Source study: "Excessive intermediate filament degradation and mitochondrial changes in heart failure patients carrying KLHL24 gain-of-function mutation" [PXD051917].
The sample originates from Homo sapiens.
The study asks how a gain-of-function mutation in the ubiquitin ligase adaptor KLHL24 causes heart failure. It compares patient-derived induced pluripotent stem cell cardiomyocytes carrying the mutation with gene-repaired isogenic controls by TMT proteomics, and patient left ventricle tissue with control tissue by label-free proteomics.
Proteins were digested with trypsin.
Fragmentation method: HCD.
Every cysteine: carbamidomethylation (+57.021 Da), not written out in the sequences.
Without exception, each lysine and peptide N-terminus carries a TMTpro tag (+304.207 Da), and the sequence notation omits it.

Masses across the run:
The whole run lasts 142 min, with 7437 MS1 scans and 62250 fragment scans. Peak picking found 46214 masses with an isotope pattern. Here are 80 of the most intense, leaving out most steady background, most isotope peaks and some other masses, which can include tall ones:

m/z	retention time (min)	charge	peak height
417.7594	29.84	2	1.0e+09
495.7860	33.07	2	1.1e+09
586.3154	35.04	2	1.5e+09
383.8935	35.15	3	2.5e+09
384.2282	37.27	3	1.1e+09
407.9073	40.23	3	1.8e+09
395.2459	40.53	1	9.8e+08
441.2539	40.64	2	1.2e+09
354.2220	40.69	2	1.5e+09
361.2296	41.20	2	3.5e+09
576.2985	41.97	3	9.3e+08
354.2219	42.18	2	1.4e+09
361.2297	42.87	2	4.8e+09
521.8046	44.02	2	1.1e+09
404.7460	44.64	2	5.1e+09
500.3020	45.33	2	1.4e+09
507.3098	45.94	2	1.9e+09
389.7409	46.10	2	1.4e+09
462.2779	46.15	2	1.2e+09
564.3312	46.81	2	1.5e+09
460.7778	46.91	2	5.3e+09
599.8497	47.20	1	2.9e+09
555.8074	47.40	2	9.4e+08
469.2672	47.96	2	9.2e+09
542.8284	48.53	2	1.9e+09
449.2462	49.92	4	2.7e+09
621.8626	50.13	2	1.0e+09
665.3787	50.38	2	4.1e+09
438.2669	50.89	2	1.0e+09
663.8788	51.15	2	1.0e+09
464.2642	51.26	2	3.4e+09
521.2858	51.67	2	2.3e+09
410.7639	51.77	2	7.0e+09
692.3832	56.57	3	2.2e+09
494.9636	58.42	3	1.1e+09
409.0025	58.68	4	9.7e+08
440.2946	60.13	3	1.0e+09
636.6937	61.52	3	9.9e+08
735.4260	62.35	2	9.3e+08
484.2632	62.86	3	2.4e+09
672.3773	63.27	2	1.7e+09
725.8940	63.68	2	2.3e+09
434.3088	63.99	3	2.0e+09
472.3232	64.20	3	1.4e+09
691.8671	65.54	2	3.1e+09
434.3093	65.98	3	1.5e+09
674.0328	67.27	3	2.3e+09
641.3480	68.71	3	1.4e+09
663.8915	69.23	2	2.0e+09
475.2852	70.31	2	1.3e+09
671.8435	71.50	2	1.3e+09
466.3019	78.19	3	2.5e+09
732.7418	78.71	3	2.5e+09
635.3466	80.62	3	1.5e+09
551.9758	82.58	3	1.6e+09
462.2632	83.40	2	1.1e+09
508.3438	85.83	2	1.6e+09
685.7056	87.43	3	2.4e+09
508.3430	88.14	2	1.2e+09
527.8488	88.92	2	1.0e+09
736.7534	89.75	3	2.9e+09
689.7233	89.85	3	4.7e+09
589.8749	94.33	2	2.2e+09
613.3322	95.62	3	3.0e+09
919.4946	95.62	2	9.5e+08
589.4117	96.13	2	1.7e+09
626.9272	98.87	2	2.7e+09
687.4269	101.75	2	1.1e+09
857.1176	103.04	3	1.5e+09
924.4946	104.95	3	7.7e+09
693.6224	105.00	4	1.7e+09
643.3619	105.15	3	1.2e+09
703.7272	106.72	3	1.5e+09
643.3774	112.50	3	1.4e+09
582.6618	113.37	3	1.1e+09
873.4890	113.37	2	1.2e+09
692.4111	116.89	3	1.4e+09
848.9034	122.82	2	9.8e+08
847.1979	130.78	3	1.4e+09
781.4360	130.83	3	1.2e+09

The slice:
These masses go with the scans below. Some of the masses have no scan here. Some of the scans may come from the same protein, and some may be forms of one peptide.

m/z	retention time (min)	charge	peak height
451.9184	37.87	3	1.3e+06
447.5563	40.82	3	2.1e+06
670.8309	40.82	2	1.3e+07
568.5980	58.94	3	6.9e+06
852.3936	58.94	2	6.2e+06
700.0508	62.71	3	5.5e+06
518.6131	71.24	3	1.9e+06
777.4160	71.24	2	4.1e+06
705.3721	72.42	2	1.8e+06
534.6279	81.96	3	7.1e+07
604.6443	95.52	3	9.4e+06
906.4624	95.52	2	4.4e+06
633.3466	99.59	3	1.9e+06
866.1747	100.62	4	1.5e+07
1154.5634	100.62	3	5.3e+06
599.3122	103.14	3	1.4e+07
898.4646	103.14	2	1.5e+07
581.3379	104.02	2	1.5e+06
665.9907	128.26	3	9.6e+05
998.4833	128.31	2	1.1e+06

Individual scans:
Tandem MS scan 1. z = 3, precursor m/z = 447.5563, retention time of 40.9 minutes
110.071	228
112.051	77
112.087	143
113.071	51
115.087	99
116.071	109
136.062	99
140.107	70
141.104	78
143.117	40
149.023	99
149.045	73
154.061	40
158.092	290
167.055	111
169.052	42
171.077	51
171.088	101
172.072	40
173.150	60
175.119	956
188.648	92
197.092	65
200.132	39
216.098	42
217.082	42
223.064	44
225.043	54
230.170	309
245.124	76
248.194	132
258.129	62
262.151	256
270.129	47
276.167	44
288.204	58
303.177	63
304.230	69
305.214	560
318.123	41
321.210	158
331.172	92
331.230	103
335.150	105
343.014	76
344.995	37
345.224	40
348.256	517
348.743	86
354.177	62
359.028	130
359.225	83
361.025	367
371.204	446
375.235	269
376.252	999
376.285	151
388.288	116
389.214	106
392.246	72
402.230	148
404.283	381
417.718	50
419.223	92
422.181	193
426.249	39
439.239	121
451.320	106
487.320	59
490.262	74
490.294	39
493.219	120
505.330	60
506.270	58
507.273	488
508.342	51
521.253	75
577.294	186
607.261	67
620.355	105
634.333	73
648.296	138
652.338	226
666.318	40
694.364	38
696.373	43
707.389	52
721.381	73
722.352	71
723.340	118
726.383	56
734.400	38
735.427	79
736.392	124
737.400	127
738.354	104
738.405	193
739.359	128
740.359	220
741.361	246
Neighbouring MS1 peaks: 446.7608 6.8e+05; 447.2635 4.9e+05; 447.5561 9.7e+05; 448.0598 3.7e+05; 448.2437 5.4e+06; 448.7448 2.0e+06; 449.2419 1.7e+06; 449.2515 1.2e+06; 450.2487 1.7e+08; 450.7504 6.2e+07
Identified fragments:
175.119 y1 +R
335.150 y2 +C
422.181 y3 +S
493.219 y4 +A
607.261 y5 +N
404.283 b1 +V
505.330 b2 +T
734.400 b4 +ND
158.092 y1-NH3
318.123 y2-NH3
487.320 b2-H2O
376.285 a1
112.087 R-NH3 immonium
305.214 tag ion
Candidate sequences:
1. VTNDNASCR	0.99
Protein: CCN family member 2 (CCN2, P29279)

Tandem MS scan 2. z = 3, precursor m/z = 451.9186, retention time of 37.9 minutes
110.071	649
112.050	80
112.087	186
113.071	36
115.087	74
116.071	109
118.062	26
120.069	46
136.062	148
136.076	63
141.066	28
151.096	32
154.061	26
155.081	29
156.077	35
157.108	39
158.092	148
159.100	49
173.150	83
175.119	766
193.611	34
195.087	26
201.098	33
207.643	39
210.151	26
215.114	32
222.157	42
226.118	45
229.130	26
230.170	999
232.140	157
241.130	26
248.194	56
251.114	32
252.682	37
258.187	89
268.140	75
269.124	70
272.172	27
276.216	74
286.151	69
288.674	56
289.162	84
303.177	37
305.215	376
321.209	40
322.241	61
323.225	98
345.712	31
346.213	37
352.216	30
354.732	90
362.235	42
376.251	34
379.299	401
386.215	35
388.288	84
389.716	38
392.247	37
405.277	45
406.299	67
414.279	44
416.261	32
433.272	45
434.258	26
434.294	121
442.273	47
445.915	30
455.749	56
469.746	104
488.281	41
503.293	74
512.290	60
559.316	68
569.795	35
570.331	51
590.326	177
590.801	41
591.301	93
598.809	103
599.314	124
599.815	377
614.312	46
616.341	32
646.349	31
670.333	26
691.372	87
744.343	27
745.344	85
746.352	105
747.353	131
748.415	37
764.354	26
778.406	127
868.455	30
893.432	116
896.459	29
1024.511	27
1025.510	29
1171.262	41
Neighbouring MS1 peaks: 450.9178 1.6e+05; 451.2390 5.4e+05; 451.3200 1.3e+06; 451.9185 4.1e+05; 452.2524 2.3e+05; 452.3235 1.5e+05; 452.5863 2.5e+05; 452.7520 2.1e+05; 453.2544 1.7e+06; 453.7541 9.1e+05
Identified fragments:
175.119 y1 +R
303.177 y2 +Q
416.261 y3 +L
503.293 y4 +S
590.326 y5 +S
691.372 y6 +T
778.406 y7 +S
893.432 y8 +D
288.674 b2++ +RD
469.746 b6++
157.108 y1-H2O
158.092 y1-NH3
286.151 y2-NH3
559.316 b2-NH3
646.349 b3-NH3
445.915 precursor-H2O+++
112.087 R-NH3 immonium
305.215 tag ion
Candidate sequences:
1. RDSTSSLQR	0.99
Protein: Inactive rhomboid protein 1 (RHBDF1, Q96CC6)

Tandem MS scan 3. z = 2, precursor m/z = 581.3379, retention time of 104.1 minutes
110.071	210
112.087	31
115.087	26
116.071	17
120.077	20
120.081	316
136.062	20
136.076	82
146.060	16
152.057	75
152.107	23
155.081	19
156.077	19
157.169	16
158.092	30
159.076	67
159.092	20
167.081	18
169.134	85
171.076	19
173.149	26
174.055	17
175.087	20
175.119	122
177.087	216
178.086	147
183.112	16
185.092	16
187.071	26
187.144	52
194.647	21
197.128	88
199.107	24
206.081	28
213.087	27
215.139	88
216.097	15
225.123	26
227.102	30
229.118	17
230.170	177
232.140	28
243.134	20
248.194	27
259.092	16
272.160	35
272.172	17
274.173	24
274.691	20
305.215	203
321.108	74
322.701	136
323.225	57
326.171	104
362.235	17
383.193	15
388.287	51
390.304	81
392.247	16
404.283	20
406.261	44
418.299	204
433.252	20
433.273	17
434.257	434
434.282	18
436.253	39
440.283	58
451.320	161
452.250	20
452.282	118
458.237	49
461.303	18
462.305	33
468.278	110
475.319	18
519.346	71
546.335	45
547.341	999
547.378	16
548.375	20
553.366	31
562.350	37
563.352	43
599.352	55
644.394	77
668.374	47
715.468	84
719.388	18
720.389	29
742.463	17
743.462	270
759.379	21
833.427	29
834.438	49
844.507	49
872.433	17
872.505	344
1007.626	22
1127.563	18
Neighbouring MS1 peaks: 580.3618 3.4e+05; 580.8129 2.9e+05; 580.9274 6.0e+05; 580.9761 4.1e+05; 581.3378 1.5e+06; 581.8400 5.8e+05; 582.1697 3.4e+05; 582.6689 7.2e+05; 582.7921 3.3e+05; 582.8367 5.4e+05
Identified fragments:
177.087 y2 +TG
434.257 b1 +E
547.341 b2 +L
644.394 b3 +P
743.462 b4 +V
872.505 b5 +E
159.076 y2-H2O
272.160 y3-H2O
406.261 a1
519.346 a2
715.468 a4
844.507 a5
326.171 int PVE
305.215 tag ion
Candidate sequences:
1. ELPVELTG	0.90
Protein: Nischarin (NISCH, Q9Y2I1)

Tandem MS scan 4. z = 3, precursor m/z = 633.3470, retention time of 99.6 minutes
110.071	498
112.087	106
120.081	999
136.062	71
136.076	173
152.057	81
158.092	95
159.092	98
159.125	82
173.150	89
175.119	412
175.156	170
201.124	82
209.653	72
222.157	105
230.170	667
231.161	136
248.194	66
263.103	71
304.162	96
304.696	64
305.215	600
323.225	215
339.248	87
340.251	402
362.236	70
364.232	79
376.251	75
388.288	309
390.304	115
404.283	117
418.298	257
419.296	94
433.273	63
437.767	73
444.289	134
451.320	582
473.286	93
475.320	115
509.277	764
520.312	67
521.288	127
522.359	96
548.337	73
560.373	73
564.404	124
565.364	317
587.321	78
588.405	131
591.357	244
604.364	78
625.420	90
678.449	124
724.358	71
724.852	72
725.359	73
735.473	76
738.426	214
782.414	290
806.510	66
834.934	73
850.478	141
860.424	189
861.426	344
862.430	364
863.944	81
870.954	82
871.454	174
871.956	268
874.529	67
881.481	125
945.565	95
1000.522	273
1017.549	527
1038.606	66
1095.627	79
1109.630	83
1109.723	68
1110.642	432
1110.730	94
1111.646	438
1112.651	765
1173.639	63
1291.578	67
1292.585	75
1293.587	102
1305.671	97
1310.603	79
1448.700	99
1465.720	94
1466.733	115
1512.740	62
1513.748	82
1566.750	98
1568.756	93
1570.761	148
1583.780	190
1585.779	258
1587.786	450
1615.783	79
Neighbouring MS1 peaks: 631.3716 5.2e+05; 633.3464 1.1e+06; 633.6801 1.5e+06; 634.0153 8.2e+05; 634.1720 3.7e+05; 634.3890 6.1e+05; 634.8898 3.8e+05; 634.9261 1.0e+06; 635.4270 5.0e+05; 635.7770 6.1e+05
Identified fragments:
451.320 y1 +K
565.364 y2 +N
782.414 y4 +GC
881.481 y5 +V
231.161 b1++ +R
304.696 b2++ +F
1017.549 b5 +FFD
509.277 b5++
1173.639 b7 +VG
587.321 b7++
724.358 b9++ +CN
548.337 y2-NH3
591.357 b2-NH3
738.426 b3-NH3
1000.522 b5-NH3
112.087 R-NH3 immonium
120.081 F immonium
305.215 tag ion
Candidate sequences:
1. RFFFDVGCNK	0.99
Protein: Transcriptional regulator protein Pur-beta (PURB, Q96QR8)

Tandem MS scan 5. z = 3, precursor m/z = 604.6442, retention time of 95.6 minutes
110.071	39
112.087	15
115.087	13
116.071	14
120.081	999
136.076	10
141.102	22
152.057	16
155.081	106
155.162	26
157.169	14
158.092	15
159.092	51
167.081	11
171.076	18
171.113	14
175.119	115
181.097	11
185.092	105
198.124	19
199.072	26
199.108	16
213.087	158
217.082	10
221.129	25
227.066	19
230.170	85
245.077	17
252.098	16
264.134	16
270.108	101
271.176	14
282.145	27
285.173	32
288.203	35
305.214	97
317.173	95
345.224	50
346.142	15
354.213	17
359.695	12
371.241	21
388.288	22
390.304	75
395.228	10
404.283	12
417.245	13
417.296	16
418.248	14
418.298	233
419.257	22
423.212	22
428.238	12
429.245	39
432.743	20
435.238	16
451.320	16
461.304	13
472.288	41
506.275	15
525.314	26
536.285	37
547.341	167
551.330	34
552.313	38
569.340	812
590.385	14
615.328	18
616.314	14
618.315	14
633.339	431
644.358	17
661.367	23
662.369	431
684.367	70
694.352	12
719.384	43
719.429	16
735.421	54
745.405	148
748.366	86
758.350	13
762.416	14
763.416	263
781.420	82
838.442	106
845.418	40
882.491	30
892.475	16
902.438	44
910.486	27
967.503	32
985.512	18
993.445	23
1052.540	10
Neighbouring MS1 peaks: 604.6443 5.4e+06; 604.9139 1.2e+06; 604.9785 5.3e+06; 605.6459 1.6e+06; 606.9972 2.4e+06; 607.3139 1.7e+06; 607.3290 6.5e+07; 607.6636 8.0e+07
Identified fragments:
175.119 y1 +R
288.203 y2 +I
435.238 y3 +M[Oxidation]
536.285 y4 +T
633.339 y5 +P
317.173 y5++
748.366 y6 +D
845.418 y7 +P
423.212 y7++
902.438 y8 +G
418.298 b1 +L
547.341 b2 +E
662.369 b3 +D
763.416 b4 +T
910.486 b5 +F
967.503 b6 +G
158.092 y1-NH3
271.176 y2-NH3
371.241 y3-CH4SO
472.288 y4-CH4SO
569.340 y5-CH4SO
615.328 y5-H2O
616.314 y5-NH3
285.173 y5-CH4SO++
684.367 y6-CH4SO
781.420 y7-CH4SO
838.442 y8-CH4SO
985.512 y9-CH4SO
644.358 b3-H2O
745.405 b4-H2O
892.475 b5-H2O
390.304 a1
735.421 a4
882.491 a5
155.081 int GP
171.113 int PT-CO
181.097 int PT-H2O
185.092 int PD-CO
199.072 int DT-H2O
199.108 int PT
213.087 int PD
217.082 int DT
227.066 int ED-H2O
245.077 int ED
270.108 int GPD
346.142 int PTM[Oxidation]
112.087 R-NH3 immonium
120.081 F immonium
305.214 tag ion
Candidate sequences:
1. LEDTFGPDPTM[Oxidation]IR	0.99
Protein: CCN family member 2 (CCN2, P29279)

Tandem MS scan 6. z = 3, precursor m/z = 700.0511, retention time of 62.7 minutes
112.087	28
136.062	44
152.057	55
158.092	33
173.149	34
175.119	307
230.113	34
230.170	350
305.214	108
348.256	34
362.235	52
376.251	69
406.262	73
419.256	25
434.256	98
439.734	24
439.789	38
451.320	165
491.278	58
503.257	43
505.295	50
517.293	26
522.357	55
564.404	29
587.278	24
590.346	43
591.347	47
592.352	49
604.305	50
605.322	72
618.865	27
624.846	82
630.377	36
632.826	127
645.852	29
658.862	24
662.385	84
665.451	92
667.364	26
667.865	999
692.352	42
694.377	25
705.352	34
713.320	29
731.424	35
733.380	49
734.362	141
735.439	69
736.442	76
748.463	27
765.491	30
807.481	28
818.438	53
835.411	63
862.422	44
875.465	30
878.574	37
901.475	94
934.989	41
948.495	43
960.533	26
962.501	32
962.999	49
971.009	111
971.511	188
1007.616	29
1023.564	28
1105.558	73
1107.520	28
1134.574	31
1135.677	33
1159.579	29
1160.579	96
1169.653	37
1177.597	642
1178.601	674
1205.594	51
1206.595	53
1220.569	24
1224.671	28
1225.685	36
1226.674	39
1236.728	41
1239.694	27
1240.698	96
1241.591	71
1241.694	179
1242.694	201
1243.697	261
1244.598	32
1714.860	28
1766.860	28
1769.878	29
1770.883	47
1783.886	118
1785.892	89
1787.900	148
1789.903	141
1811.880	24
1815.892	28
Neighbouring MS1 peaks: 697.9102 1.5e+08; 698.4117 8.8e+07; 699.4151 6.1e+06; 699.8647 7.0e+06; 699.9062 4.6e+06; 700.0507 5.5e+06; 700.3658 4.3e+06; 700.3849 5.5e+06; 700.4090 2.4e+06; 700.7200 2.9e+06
Identified fragments:
175.119 y1 +R
765.491 y4 +ASK
878.574 y5 +L
439.789 y5++
1007.616 y6 +E
1135.677 y7 +Q
1236.728 y8 +T
618.865 y8++
362.235 b1 +G
419.256 b2 +G
605.322 b4 +GE
733.380 b5 +Q
862.422 b6 +E
1220.569 b9 +TQE
158.092 y1-NH3
748.463 y4-NH3
694.377 precursor-NH3+++
112.087 R-NH3 immonium
305.214 tag ion
Candidate sequences:
1. GGGEQETQELASKR	0.90
Protein: Transcriptional regulator protein Pur-beta (PURB, Q96QR8)
Likely interfering peptide: EM[Oxidation]LTTQAER (2+), giving y4 503.257, y5 604.305, y6 705.352, y7 818.438

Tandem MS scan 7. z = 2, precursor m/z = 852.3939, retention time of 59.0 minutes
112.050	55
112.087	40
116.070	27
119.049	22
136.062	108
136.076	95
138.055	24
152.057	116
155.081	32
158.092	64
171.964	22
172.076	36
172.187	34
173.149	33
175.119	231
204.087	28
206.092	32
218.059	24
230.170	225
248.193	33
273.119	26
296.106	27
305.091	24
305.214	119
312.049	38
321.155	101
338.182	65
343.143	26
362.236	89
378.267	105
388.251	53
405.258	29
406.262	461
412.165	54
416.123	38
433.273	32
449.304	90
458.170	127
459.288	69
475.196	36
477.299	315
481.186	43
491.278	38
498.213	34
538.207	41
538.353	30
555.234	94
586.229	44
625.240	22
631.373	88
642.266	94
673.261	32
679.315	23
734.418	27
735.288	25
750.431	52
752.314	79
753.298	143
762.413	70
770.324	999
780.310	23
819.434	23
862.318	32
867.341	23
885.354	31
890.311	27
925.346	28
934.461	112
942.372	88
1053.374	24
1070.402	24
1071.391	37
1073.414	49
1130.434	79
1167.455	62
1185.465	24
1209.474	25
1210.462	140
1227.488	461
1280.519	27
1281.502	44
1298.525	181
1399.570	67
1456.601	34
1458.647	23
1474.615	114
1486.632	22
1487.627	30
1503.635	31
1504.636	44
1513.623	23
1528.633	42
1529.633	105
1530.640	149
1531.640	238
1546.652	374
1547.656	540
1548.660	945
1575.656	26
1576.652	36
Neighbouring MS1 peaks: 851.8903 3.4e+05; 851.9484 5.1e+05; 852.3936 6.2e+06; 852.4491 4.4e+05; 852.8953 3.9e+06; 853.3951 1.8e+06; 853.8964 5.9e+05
Identified fragments:
175.119 y1 +R
338.182 y2 +Y
498.213 y3 +C
555.234 y4 +G
642.266 y5 +S
770.324 y6 +Q
885.354 y7 +D
942.372 y8 +G
1073.414 y9 +M
1130.434 y10 +G
1227.488 y11 +P
1298.525 y12 +A
406.262 b1 +T
477.299 b2 +A
631.373 b4 +PG
762.413 b5 +M
819.434 b6 +G
934.461 b7 +D
158.092 y1-NH3
321.155 y2-NH3
481.186 y3-NH3
538.207 y4-NH3
625.240 y5-NH3
752.314 y6-H2O
753.298 y6-NH3
867.341 y7-H2O
925.346 y8-NH3
1209.474 y11-H2O
1210.462 y11-NH3
1280.519 y12-H2O
1281.502 y12-NH3
459.288 b2-H2O
378.267 a1
449.304 a2
734.418 a5
155.081 int PG
218.059 int GC
273.119 int QSG
305.091 int SGC
343.143 int PGMG
458.170 int PGMGD
586.229 int PGMGDQ
112.087 R-NH3 immonium
136.076 Y immonium
305.214 tag ion
Candidate sequences:
1. TAPGMGDQSGCYR	0.99
Protein: RNA-binding protein 4B (RBM4B, Q9BQ04) (or a close relative)

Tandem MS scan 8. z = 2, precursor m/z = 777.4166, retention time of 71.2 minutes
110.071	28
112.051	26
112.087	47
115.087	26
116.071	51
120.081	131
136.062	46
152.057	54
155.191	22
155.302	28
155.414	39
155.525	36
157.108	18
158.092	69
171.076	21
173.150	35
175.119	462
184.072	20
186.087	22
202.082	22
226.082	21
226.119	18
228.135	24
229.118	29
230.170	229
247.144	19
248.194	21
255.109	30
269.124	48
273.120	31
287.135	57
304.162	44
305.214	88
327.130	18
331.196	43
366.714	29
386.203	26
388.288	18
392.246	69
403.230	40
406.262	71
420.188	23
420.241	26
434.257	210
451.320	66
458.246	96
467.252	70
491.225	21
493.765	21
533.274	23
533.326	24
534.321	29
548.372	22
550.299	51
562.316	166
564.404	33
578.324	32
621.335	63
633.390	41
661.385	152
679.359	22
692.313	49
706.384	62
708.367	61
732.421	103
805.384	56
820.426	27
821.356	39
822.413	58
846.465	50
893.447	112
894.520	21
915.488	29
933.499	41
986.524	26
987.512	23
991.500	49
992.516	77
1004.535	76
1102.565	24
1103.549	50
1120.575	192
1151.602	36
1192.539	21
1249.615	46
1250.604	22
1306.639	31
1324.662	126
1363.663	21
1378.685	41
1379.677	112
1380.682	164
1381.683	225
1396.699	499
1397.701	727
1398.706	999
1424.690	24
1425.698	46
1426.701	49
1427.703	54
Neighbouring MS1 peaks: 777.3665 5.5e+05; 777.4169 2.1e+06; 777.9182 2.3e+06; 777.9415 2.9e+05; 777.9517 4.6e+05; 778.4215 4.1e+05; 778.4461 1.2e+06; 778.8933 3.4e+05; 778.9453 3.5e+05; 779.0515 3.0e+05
Identified fragments:
175.119 y1 +R
304.162 y2 +E
403.230 y3 +V
550.299 y4 +F
621.335 y5 +A
708.367 y6 +S
822.413 y7 +N
893.447 y8 +A
992.516 y9 +V
1120.575 y10 +Q
434.257 b1 +E
562.316 b2 +Q
661.385 b3 +V
732.421 b4 +A
846.465 b5 +N
933.499 b6 +S
1004.535 b7 +A
1151.602 b8 +F
157.108 y1-H2O
158.092 y1-NH3
287.135 y2-NH3
386.203 y3-NH3
533.274 y4-NH3
805.384 y7-NH3
1102.565 y10-H2O
1103.549 y10-NH3
915.488 b6-H2O
986.524 b7-H2O
987.512 b7-NH3
406.262 a1
534.321 a2
633.390 a3
255.109 int ANS-H2O
273.120 int ANS
420.188 int NSAF
112.087 R-NH3 immonium
120.081 F immonium
305.214 tag ion
Candidate sequences:
1. EQVANSAFVER	0.99
Protein: Heat shock protein HSP 90-beta (HSP90AB1, P08238) (or a close relative)

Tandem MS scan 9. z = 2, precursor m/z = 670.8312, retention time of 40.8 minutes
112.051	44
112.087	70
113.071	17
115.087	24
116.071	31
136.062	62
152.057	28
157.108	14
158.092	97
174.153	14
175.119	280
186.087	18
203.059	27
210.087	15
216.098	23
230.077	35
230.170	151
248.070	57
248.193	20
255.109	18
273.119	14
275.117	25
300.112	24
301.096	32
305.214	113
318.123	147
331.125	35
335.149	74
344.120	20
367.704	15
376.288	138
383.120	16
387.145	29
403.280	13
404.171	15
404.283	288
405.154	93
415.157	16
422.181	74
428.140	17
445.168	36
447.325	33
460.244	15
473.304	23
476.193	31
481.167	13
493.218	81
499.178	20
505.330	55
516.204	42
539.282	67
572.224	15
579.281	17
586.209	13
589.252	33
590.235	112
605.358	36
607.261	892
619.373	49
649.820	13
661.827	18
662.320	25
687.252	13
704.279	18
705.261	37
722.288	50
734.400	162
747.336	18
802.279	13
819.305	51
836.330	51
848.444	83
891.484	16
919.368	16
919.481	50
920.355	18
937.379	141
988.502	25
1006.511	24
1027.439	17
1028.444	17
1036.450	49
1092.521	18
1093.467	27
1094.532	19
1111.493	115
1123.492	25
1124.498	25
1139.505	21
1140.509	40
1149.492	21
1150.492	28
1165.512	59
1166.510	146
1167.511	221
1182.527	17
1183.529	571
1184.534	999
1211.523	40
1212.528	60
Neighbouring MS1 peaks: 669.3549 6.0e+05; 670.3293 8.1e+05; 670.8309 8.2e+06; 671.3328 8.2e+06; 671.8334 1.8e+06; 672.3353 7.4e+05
Same neutral mass as scan 1, at another charge and at about the same time. The peaks in common include that scan's b1, b2, b4, y1, y2, y3, y4 and y5.
Identified fragments:
175.119 y1 +R
335.149 y2 +C
422.181 y3 +S
493.218 y4 +A
607.261 y5 +N
722.288 y6 +D
836.330 y7 +N
937.379 y8 +T
404.283 b1 +V
505.330 b2 +T
619.373 b3 +N
734.400 b4 +D
848.444 b5 +N
919.481 b6 +A
1006.511 b7 +S
157.108 y1-H2O
158.092 y1-NH3
318.123 y2-NH3
404.171 y3-H2O
405.154 y3-NH3
476.193 y4-NH3
589.252 y5-H2O
590.235 y5-NH3
704.279 y6-H2O
705.261 y6-NH3
819.305 y7-NH3
919.368 y8-H2O
920.355 y8-NH3
988.502 b7-H2O
376.288 a1
891.484 a6
661.827 precursor-H2O++
662.320 precursor-NH3++
186.087 int NA
216.098 int TN
230.077 int ND
248.070 int SC
255.109 int NAS-H2O
273.119 int NAS
331.125 int TND
344.120 int NDN
415.157 int NDNA
445.168 int TNDN
112.087 R-NH3 immonium
305.214 tag ion
Candidate sequences:
1. VTNDNASCR	0.99
Protein: CCN family member 2 (CCN2, P29279)

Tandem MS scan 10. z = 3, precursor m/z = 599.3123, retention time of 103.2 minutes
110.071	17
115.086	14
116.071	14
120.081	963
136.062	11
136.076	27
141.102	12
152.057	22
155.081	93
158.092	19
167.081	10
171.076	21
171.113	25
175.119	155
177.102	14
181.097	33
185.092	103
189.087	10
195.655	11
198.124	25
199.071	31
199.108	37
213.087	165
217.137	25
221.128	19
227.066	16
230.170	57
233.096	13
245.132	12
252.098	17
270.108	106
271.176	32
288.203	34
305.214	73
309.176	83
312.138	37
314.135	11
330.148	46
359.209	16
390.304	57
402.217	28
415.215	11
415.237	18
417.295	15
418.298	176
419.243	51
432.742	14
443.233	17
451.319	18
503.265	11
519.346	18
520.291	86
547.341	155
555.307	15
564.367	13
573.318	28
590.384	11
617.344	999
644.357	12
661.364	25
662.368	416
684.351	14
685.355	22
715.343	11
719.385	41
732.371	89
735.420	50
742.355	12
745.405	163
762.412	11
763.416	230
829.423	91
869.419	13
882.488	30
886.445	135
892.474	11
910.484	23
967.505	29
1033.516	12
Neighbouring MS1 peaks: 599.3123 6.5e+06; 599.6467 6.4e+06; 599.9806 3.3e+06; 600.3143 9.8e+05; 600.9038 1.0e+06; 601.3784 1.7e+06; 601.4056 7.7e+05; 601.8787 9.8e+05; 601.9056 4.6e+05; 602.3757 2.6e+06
Against scan 5, this peptide measures about 16.00 Da lighter. The peaks in common include that scan's b1, b2, b3, b4, b5, b6, y1 and y2. Shifted by that mass, divided by the ion's charge: scan 5's y3 to 419.243, y4 to 520.291, y5 to 617.344, y5++ to 309.176, y6 to 732.371.
Identified fragments:
175.119 y1 +R
288.203 y2 +I
419.243 y3 +M
520.291 y4 +T
617.344 y5 +P
309.176 y5++
732.371 y6 +D
829.423 y7 +P
415.215 y7++
886.445 y8 +G
1033.516 y9 +F
418.298 b1 +L
547.341 b2 +E
662.368 b3 +D
763.416 b4 +T
910.484 b5 +F
967.505 b6 +G
158.092 y1-NH3
271.176 y2-NH3
402.217 y3-NH3
503.265 y4-NH3
715.343 y6-NH3
869.419 y8-NH3
644.357 b3-H2O
745.405 b4-H2O
892.474 b5-H2O
390.304 a1
519.346 a2
735.420 a4
882.488 a5
155.081 int GP
171.113 int PT-CO
181.097 int PT-H2O
185.092 int PD-CO
199.108 int PT
213.087 int PD
217.137 int MI-CO
233.096 int TM
245.132 int MI
270.108 int GPD
312.138 int PTM-H2O
314.135 int DPT
330.148 int PTM
443.233 int PTMI
120.081 F immonium
305.214 tag ion
Candidate sequences:
1. LEDTFGPDPTMIR	0.99
Protein: CCN family member 2 (CCN2, P29279)

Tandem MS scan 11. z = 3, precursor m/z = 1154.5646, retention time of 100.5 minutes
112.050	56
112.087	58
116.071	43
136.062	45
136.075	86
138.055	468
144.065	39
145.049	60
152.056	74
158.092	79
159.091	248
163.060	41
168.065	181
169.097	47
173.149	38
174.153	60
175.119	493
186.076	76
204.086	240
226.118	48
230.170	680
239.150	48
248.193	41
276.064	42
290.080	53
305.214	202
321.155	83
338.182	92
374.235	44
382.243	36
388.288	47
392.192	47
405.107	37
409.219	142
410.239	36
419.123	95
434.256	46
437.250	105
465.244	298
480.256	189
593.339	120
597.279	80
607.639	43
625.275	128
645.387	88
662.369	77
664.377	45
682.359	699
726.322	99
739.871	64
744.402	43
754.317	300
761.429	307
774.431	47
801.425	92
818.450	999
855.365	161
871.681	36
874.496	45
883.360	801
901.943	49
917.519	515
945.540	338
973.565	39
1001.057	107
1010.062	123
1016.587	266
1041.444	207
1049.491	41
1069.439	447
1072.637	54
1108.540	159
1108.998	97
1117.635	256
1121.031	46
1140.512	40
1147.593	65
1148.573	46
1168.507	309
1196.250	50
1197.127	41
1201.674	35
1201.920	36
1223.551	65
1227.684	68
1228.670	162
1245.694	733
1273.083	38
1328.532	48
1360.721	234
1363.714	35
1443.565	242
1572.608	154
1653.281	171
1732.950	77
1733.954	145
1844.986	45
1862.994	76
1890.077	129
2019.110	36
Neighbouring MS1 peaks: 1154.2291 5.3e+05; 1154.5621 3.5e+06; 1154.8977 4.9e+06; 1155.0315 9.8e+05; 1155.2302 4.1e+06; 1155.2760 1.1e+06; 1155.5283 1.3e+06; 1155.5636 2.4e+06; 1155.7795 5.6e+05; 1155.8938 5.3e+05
Identified fragments:
175.119 y1 +R
338.182 y2 +Y
409.219 y3 +A
480.256 y4 +A
593.339 y5 +L
664.377 y6 +A
761.429 y7 +P
818.450 y8 +G
917.519 y9 +V
1016.587 y10 +V
1117.635 y11 +T
1245.694 y12 +Q
1360.721 y13 +D
1890.077 y15 +PK
945.540 y15++
2019.110 y16 +E
1010.062 y16++
1147.593 y18++ +CD
1197.127 y19++ +V
465.244 b1 +C
625.275 b2 +C
754.317 b3 +E
883.360 b4 +E
1069.439 b5 +W
1168.507 b6 +V
1328.532 b7 +C
1443.565 b8 +D
1572.608 b9 +E
1108.998 b12++ +PKD
1223.551 b14++ +QT
1273.083 b15++ +V
158.092 y1-NH3
321.155 y2-NH3
392.192 y3-NH3
744.402 y7-NH3
801.425 y8-NH3
1227.684 y12-H2O
1228.670 y12-NH3
1001.057 y16-H2O++
437.250 a1
597.279 a2
726.322 a3
855.365 a4
1041.444 a5
1140.512 a6
169.097 int PA
226.118 int GPA
276.064 int CD
290.080 int CE
405.107 int CDE
419.123 int CEE
645.387 int PKD
774.431 int DEPK
874.496 int PKDQT
973.565 int PKDQTV
112.087 R-NH3 immonium
136.075 Y immonium
159.091 W immonium
305.214 tag ion
Candidate sequences:
1. CCEEWVCDEPKDQTVVGPALAAYR	0.99
Protein: CCN family member 2 (CCN2, P29279)

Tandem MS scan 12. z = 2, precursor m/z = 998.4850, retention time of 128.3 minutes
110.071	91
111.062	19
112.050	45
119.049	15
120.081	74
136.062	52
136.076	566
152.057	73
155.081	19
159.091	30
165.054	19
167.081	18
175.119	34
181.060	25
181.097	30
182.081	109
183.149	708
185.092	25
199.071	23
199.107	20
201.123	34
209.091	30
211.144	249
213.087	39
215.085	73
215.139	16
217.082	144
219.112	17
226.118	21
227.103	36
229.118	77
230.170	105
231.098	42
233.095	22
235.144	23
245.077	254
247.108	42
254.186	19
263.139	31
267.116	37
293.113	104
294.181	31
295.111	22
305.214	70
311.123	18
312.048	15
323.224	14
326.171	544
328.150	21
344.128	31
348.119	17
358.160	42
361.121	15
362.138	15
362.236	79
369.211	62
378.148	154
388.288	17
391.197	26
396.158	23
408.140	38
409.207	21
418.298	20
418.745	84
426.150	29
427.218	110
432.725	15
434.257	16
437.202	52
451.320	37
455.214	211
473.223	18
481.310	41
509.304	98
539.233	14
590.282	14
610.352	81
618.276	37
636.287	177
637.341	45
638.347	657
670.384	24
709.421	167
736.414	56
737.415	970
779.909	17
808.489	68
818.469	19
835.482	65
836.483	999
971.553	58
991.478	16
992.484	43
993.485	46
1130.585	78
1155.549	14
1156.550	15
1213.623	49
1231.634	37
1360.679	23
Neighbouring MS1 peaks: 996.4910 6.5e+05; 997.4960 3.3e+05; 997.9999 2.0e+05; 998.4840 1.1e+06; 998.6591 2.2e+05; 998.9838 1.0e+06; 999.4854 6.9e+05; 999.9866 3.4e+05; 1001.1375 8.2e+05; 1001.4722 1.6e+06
Identified fragments:
182.081 y1 +Y
311.123 y2 +E
426.150 y3 +D
539.233 y4 +I
636.287 y5 +P
362.236 b1 +G
509.304 b2 +F
638.347 b3 +E
737.415 b4 +V
836.483 b5 +V
1130.585 b7 +YM
1231.634 b8 +T
1360.679 b9 +E
293.113 y2-H2O
408.140 y3-H2O
618.276 y5-H2O
818.469 b5-H2O
1213.623 b8-H2O
481.310 a2
610.352 a3
709.421 a4
808.489 a5
183.149 int PI-CO
199.107 int EP-CO
201.123 int EV-CO
209.091 int EP-H2O
211.144 int PI
213.087 int TE-H2O
215.085 int MT-H2O
217.082 int DE-CO
227.103 int EP
229.118 int EV
231.098 int TE
233.095 int MT
235.144 int VY-CO
245.077 int DE
263.139 int VY
267.116 int YM-CO
295.111 int YM
326.171 int PID
328.150 int TEP
344.128 int MTE-H2O
358.160 int IDE
362.138 int MTE
378.148 int YMT-H2O
396.158 int YMT
455.214 int EPID
120.081 F immonium
136.076 Y immonium
305.214 tag ion
Candidate sequences:
1. GFEVVYMTEPIDEY	0.99
Protein: Heat shock protein HSP 90-beta (HSP90AB1, P08238) (or a close relative)

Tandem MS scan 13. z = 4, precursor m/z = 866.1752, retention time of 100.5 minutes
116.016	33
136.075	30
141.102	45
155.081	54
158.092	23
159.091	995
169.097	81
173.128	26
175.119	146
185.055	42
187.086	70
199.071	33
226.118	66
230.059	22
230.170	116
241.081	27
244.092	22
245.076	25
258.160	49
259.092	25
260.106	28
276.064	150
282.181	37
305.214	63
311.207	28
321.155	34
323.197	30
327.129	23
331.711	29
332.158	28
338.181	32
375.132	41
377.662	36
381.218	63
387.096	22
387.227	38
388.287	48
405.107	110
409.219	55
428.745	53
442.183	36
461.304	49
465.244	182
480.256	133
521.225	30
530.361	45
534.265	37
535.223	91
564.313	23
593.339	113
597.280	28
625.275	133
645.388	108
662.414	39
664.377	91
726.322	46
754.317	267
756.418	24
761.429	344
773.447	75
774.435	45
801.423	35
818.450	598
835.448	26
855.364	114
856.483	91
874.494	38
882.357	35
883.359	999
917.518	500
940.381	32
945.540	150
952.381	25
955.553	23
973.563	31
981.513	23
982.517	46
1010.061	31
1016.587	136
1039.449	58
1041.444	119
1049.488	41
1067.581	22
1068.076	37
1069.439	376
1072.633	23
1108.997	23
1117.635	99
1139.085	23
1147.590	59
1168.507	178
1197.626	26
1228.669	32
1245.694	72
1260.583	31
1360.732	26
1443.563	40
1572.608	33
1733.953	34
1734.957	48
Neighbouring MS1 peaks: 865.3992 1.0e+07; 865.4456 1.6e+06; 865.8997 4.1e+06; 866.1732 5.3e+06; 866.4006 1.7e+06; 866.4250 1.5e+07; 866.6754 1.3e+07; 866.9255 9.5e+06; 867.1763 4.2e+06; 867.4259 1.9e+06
The same neutral mass as scan 11, in a different charge state and at about the same time. Shared peaks include that scan's y8, y9, y10, y11, y12, y15++, y16++ and y18++.
Identified fragments:
175.119 y1 +R
338.181 y2 +Y
409.219 y3 +A
480.256 y4 +A
593.339 y5 +L
664.377 y6 +A
761.429 y7 +P
381.218 y7++
818.450 y8 +G
917.518 y9 +V
1016.587 y10 +V
1117.635 y11 +T
1245.694 y12 +Q
945.540 y15++ +PKD
1010.061 y16++ +E
1067.581 y17++ +D
1147.590 y18++ +C
465.244 b1 +C
625.275 b2 +C
754.317 b3 +E
883.359 b4 +E
1069.439 b5 +W
1168.507 b6 +V
1443.563 b8 +CD
1572.608 b9 +E
1108.997 b12++ +PKD
158.092 y1-NH3
321.155 y2-NH3
801.423 y8-NH3
1228.669 y12-NH3
1139.085 y18-NH3++
597.280 a2
726.322 a3
855.364 a4
1041.444 a5
141.102 int PA-CO
155.081 int GP
169.097 int PA
226.118 int GPA
241.081 int EE-H2O
244.092 int DQ
245.076 int DE
259.092 int EE
260.106 int VC
276.064 int CD
282.181 int PAL
375.132 int VCD
387.096 int CDE-H2O
405.107 int CDE
530.361 int PK
645.388 int PKD
773.447 int PKDQ
774.435 int DEPK
874.494 int PKDQT
973.563 int PKDQTV
136.075 Y immonium
159.091 W immonium
305.214 tag ion
1068.076 y17++ 13C
Candidate sequences:
1. CCEEWVCDEPKDQTVVGPALAAYR	0.99
Protein: CCN family member 2 (CCN2, P29279)

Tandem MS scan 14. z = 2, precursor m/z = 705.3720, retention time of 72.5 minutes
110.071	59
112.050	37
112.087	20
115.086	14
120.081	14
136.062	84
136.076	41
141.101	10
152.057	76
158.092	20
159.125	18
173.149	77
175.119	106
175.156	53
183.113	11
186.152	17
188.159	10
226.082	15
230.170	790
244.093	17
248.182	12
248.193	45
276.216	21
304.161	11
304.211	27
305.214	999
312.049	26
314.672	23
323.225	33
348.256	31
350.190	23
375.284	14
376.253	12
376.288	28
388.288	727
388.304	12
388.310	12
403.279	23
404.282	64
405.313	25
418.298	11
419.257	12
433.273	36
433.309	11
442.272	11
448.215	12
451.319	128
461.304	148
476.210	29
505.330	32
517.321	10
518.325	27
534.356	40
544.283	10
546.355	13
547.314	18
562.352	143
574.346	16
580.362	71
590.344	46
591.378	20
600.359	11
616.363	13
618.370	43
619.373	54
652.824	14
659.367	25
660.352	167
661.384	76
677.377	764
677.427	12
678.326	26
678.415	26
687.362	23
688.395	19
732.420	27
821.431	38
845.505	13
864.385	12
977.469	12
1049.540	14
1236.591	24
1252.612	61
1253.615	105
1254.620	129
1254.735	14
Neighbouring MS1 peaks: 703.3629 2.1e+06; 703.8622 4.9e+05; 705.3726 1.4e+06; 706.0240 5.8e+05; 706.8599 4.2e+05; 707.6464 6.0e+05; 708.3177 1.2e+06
Identified fragments:
175.119 y1 +R
304.161 y2 +E
678.326 y5 +LCT
864.385 y7 +GE
977.469 y8 +L
433.273 b1 +Q
546.355 b2 +L
732.420 b4 +GE
845.505 b5 +L
158.092 y1-NH3
112.087 R-NH3 immonium
305.214 tag ion
Candidate sequences:
1. QLGELCTER	0.90
Protein: CCN family member 2 (CCN2, P29279)

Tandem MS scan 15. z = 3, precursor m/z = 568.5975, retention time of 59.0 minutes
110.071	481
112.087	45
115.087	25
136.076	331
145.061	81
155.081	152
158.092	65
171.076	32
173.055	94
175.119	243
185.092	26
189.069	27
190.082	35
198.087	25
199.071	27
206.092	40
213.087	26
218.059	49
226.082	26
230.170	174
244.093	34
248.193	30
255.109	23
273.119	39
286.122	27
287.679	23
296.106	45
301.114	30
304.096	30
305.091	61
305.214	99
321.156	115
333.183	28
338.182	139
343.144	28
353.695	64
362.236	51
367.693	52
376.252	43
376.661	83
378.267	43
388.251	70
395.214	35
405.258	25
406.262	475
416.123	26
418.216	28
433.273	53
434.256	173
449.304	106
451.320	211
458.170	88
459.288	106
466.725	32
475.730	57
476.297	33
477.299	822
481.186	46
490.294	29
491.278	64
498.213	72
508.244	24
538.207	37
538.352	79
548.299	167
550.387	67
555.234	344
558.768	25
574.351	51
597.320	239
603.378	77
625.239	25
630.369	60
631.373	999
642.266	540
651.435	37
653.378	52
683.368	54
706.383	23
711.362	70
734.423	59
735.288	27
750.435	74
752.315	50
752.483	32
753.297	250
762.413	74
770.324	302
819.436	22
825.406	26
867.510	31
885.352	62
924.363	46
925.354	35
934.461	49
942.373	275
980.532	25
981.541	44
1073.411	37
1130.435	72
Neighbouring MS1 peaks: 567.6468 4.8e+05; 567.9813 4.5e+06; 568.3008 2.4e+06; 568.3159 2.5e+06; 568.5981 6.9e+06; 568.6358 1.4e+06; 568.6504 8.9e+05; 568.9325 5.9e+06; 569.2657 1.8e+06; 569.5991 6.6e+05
Same neutral mass as scan 7, in a different charge state and at about the same time. Shared peaks include scan 7's y3, y4, y5, y6, y7, y8, y9 and y10.
Identified fragments:
175.119 y1 +R
338.182 y2 +Y
498.213 y3 +C
555.234 y4 +G
642.266 y5 +S
770.324 y6 +Q
885.352 y7 +D
942.373 y8 +G
1073.411 y9 +M
1130.435 y10 +G
406.262 b1 +T
477.299 b2 +A
574.351 b3 +P
631.373 b4 +G
762.413 b5 +M
819.436 b6 +G
934.461 b7 +D
158.092 y1-NH3
321.156 y2-NH3
481.186 y3-NH3
538.207 y4-NH3
625.239 y5-NH3
752.315 y6-H2O
753.297 y6-NH3
376.661 y6-H2O++
924.363 y8-H2O
925.354 y8-NH3
459.288 b2-H2O
378.267 a1
449.304 a2
603.378 a4
734.423 a5
145.061 int SG
155.081 int PG
173.055 int GD
189.069 int GM
218.059 int GC
244.093 int DQ
255.109 int QSG-H2O
273.119 int QSG
286.122 int PGM
301.114 int GDQ
304.096 int MGD
305.091 int SGC
343.144 int PGMG
458.170 int PGMGD
112.087 R-NH3 immonium
136.076 Y immonium
305.214 tag ion
Candidate sequences:
1. TAPGMGDQSGCYR	0.99
Protein: RNA-binding protein 4B (RBM4B, Q9BQ04) (or a close relative)
Likely interfering peptide: ADGYNQPDSK (3+), giving y1 451.320, b2 491.278, y2 538.352, b3 548.299, y3 653.378, b4 711.362, y4 750.435, b5 825.406

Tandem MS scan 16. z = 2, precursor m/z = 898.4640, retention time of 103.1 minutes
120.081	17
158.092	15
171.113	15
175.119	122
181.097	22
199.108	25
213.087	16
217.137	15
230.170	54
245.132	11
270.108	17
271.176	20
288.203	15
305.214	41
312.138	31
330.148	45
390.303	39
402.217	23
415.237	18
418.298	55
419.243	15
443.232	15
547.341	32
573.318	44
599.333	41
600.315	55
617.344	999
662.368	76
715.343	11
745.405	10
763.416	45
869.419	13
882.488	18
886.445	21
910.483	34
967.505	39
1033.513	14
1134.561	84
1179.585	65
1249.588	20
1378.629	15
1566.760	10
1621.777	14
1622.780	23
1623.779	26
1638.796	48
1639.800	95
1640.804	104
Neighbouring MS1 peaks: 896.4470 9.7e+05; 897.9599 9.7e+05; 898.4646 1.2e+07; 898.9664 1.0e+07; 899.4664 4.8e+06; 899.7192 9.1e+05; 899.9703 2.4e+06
The same neutral mass as scan 10, in a different charge state and at about the same time. Shared peaks include scan 10's b5, b6, y1, y2, y3, y5, y8 and y9.
Identified fragments:
175.119 y1 +R
288.203 y2 +I
419.243 y3 +M
617.344 y5 +PT
886.445 y8 +GPD
1033.513 y9 +F
1134.561 y10 +T
1249.588 y11 +D
1378.629 y12 +E
418.298 b1 +L
547.341 b2 +E
662.368 b3 +D
763.416 b4 +T
910.483 b5 +F
967.505 b6 +G
1179.585 b8 +PD
158.092 y1-NH3
271.176 y2-NH3
402.217 y3-NH3
599.333 y5-H2O
600.315 y5-NH3
715.343 y6-NH3
869.419 y8-NH3
745.405 b4-H2O
390.303 a1
882.488 a5
171.113 int PT-CO
181.097 int PT-H2O
199.108 int PT
213.087 int PD
217.137 int MI-CO
245.132 int MI
270.108 int GPD
312.138 int PTM-H2O
330.148 int PTM
443.232 int PTMI
120.081 F immonium
305.214 tag ion
Candidate sequences:
1. LEDTFGPDPTMIR	0.99
Protein: CCN family member 2 (CCN2, P29279)

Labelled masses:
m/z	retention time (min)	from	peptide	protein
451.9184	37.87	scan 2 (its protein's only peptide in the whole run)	RDSTSSLQR	RHBDF1 (rests on one peptide)
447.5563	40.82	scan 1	VTNDNASCR	CCN2
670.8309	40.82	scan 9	VTNDNASCR	CCN2
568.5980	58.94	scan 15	TAPGMGDQSGCYR	RBM4B (or a close relative)
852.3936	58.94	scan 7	TAPGMGDQSGCYR	RBM4B (or a close relative)
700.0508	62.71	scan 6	GGGEQETQELASKR	PURB
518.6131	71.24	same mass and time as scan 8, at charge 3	EQVANSAFVER	HSP90AB1 (or a close relative)
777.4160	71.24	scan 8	EQVANSAFVER	HSP90AB1 (or a close relative)
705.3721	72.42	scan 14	QLGELCTER	CCN2
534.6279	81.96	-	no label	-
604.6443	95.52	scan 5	LEDTFGPDPTM[Oxidation]IR	CCN2
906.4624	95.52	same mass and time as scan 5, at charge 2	LEDTFGPDPTM[Oxidation]IR	CCN2
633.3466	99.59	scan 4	RFFFDVGCNK	PURB
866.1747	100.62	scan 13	CCEEWVCDEPKDQTVVGPALAAYR	CCN2
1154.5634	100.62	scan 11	CCEEWVCDEPKDQTVVGPALAAYR	CCN2
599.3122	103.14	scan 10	LEDTFGPDPTMIR	CCN2
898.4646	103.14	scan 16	LEDTFGPDPTMIR	CCN2
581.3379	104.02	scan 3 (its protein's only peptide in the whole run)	ELPVELTG	NISCH (rests on one peptide)
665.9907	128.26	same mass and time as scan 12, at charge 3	GFEVVYMTEPIDEY	HSP90AB1 (or a close relative)
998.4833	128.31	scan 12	GFEVVYMTEPIDEY	HSP90AB1 (or a close relative)

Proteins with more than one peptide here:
- Scans 1, 5, 9, 10, 11, 13, 14 and 16: 4 peptides of CCN family member 2 (CCN2, P29279). These scans cover residues 63-71, 160-196 and 221-229 of its 349 residues.
- Scans 4 and 6: 2 peptides of Transcriptional regulator protein Pur-beta (PURB, Q96QR8). These scans cover residues 25-38 and 231-240 of its 312 residues.
- Scans 8 and 12: 2 peptides of Heat shock protein HSP 90-beta (HSP90AB1, P08238). These scans cover residues 492-502 and 507-520 of its 724 residues. Each could also come from a close relative.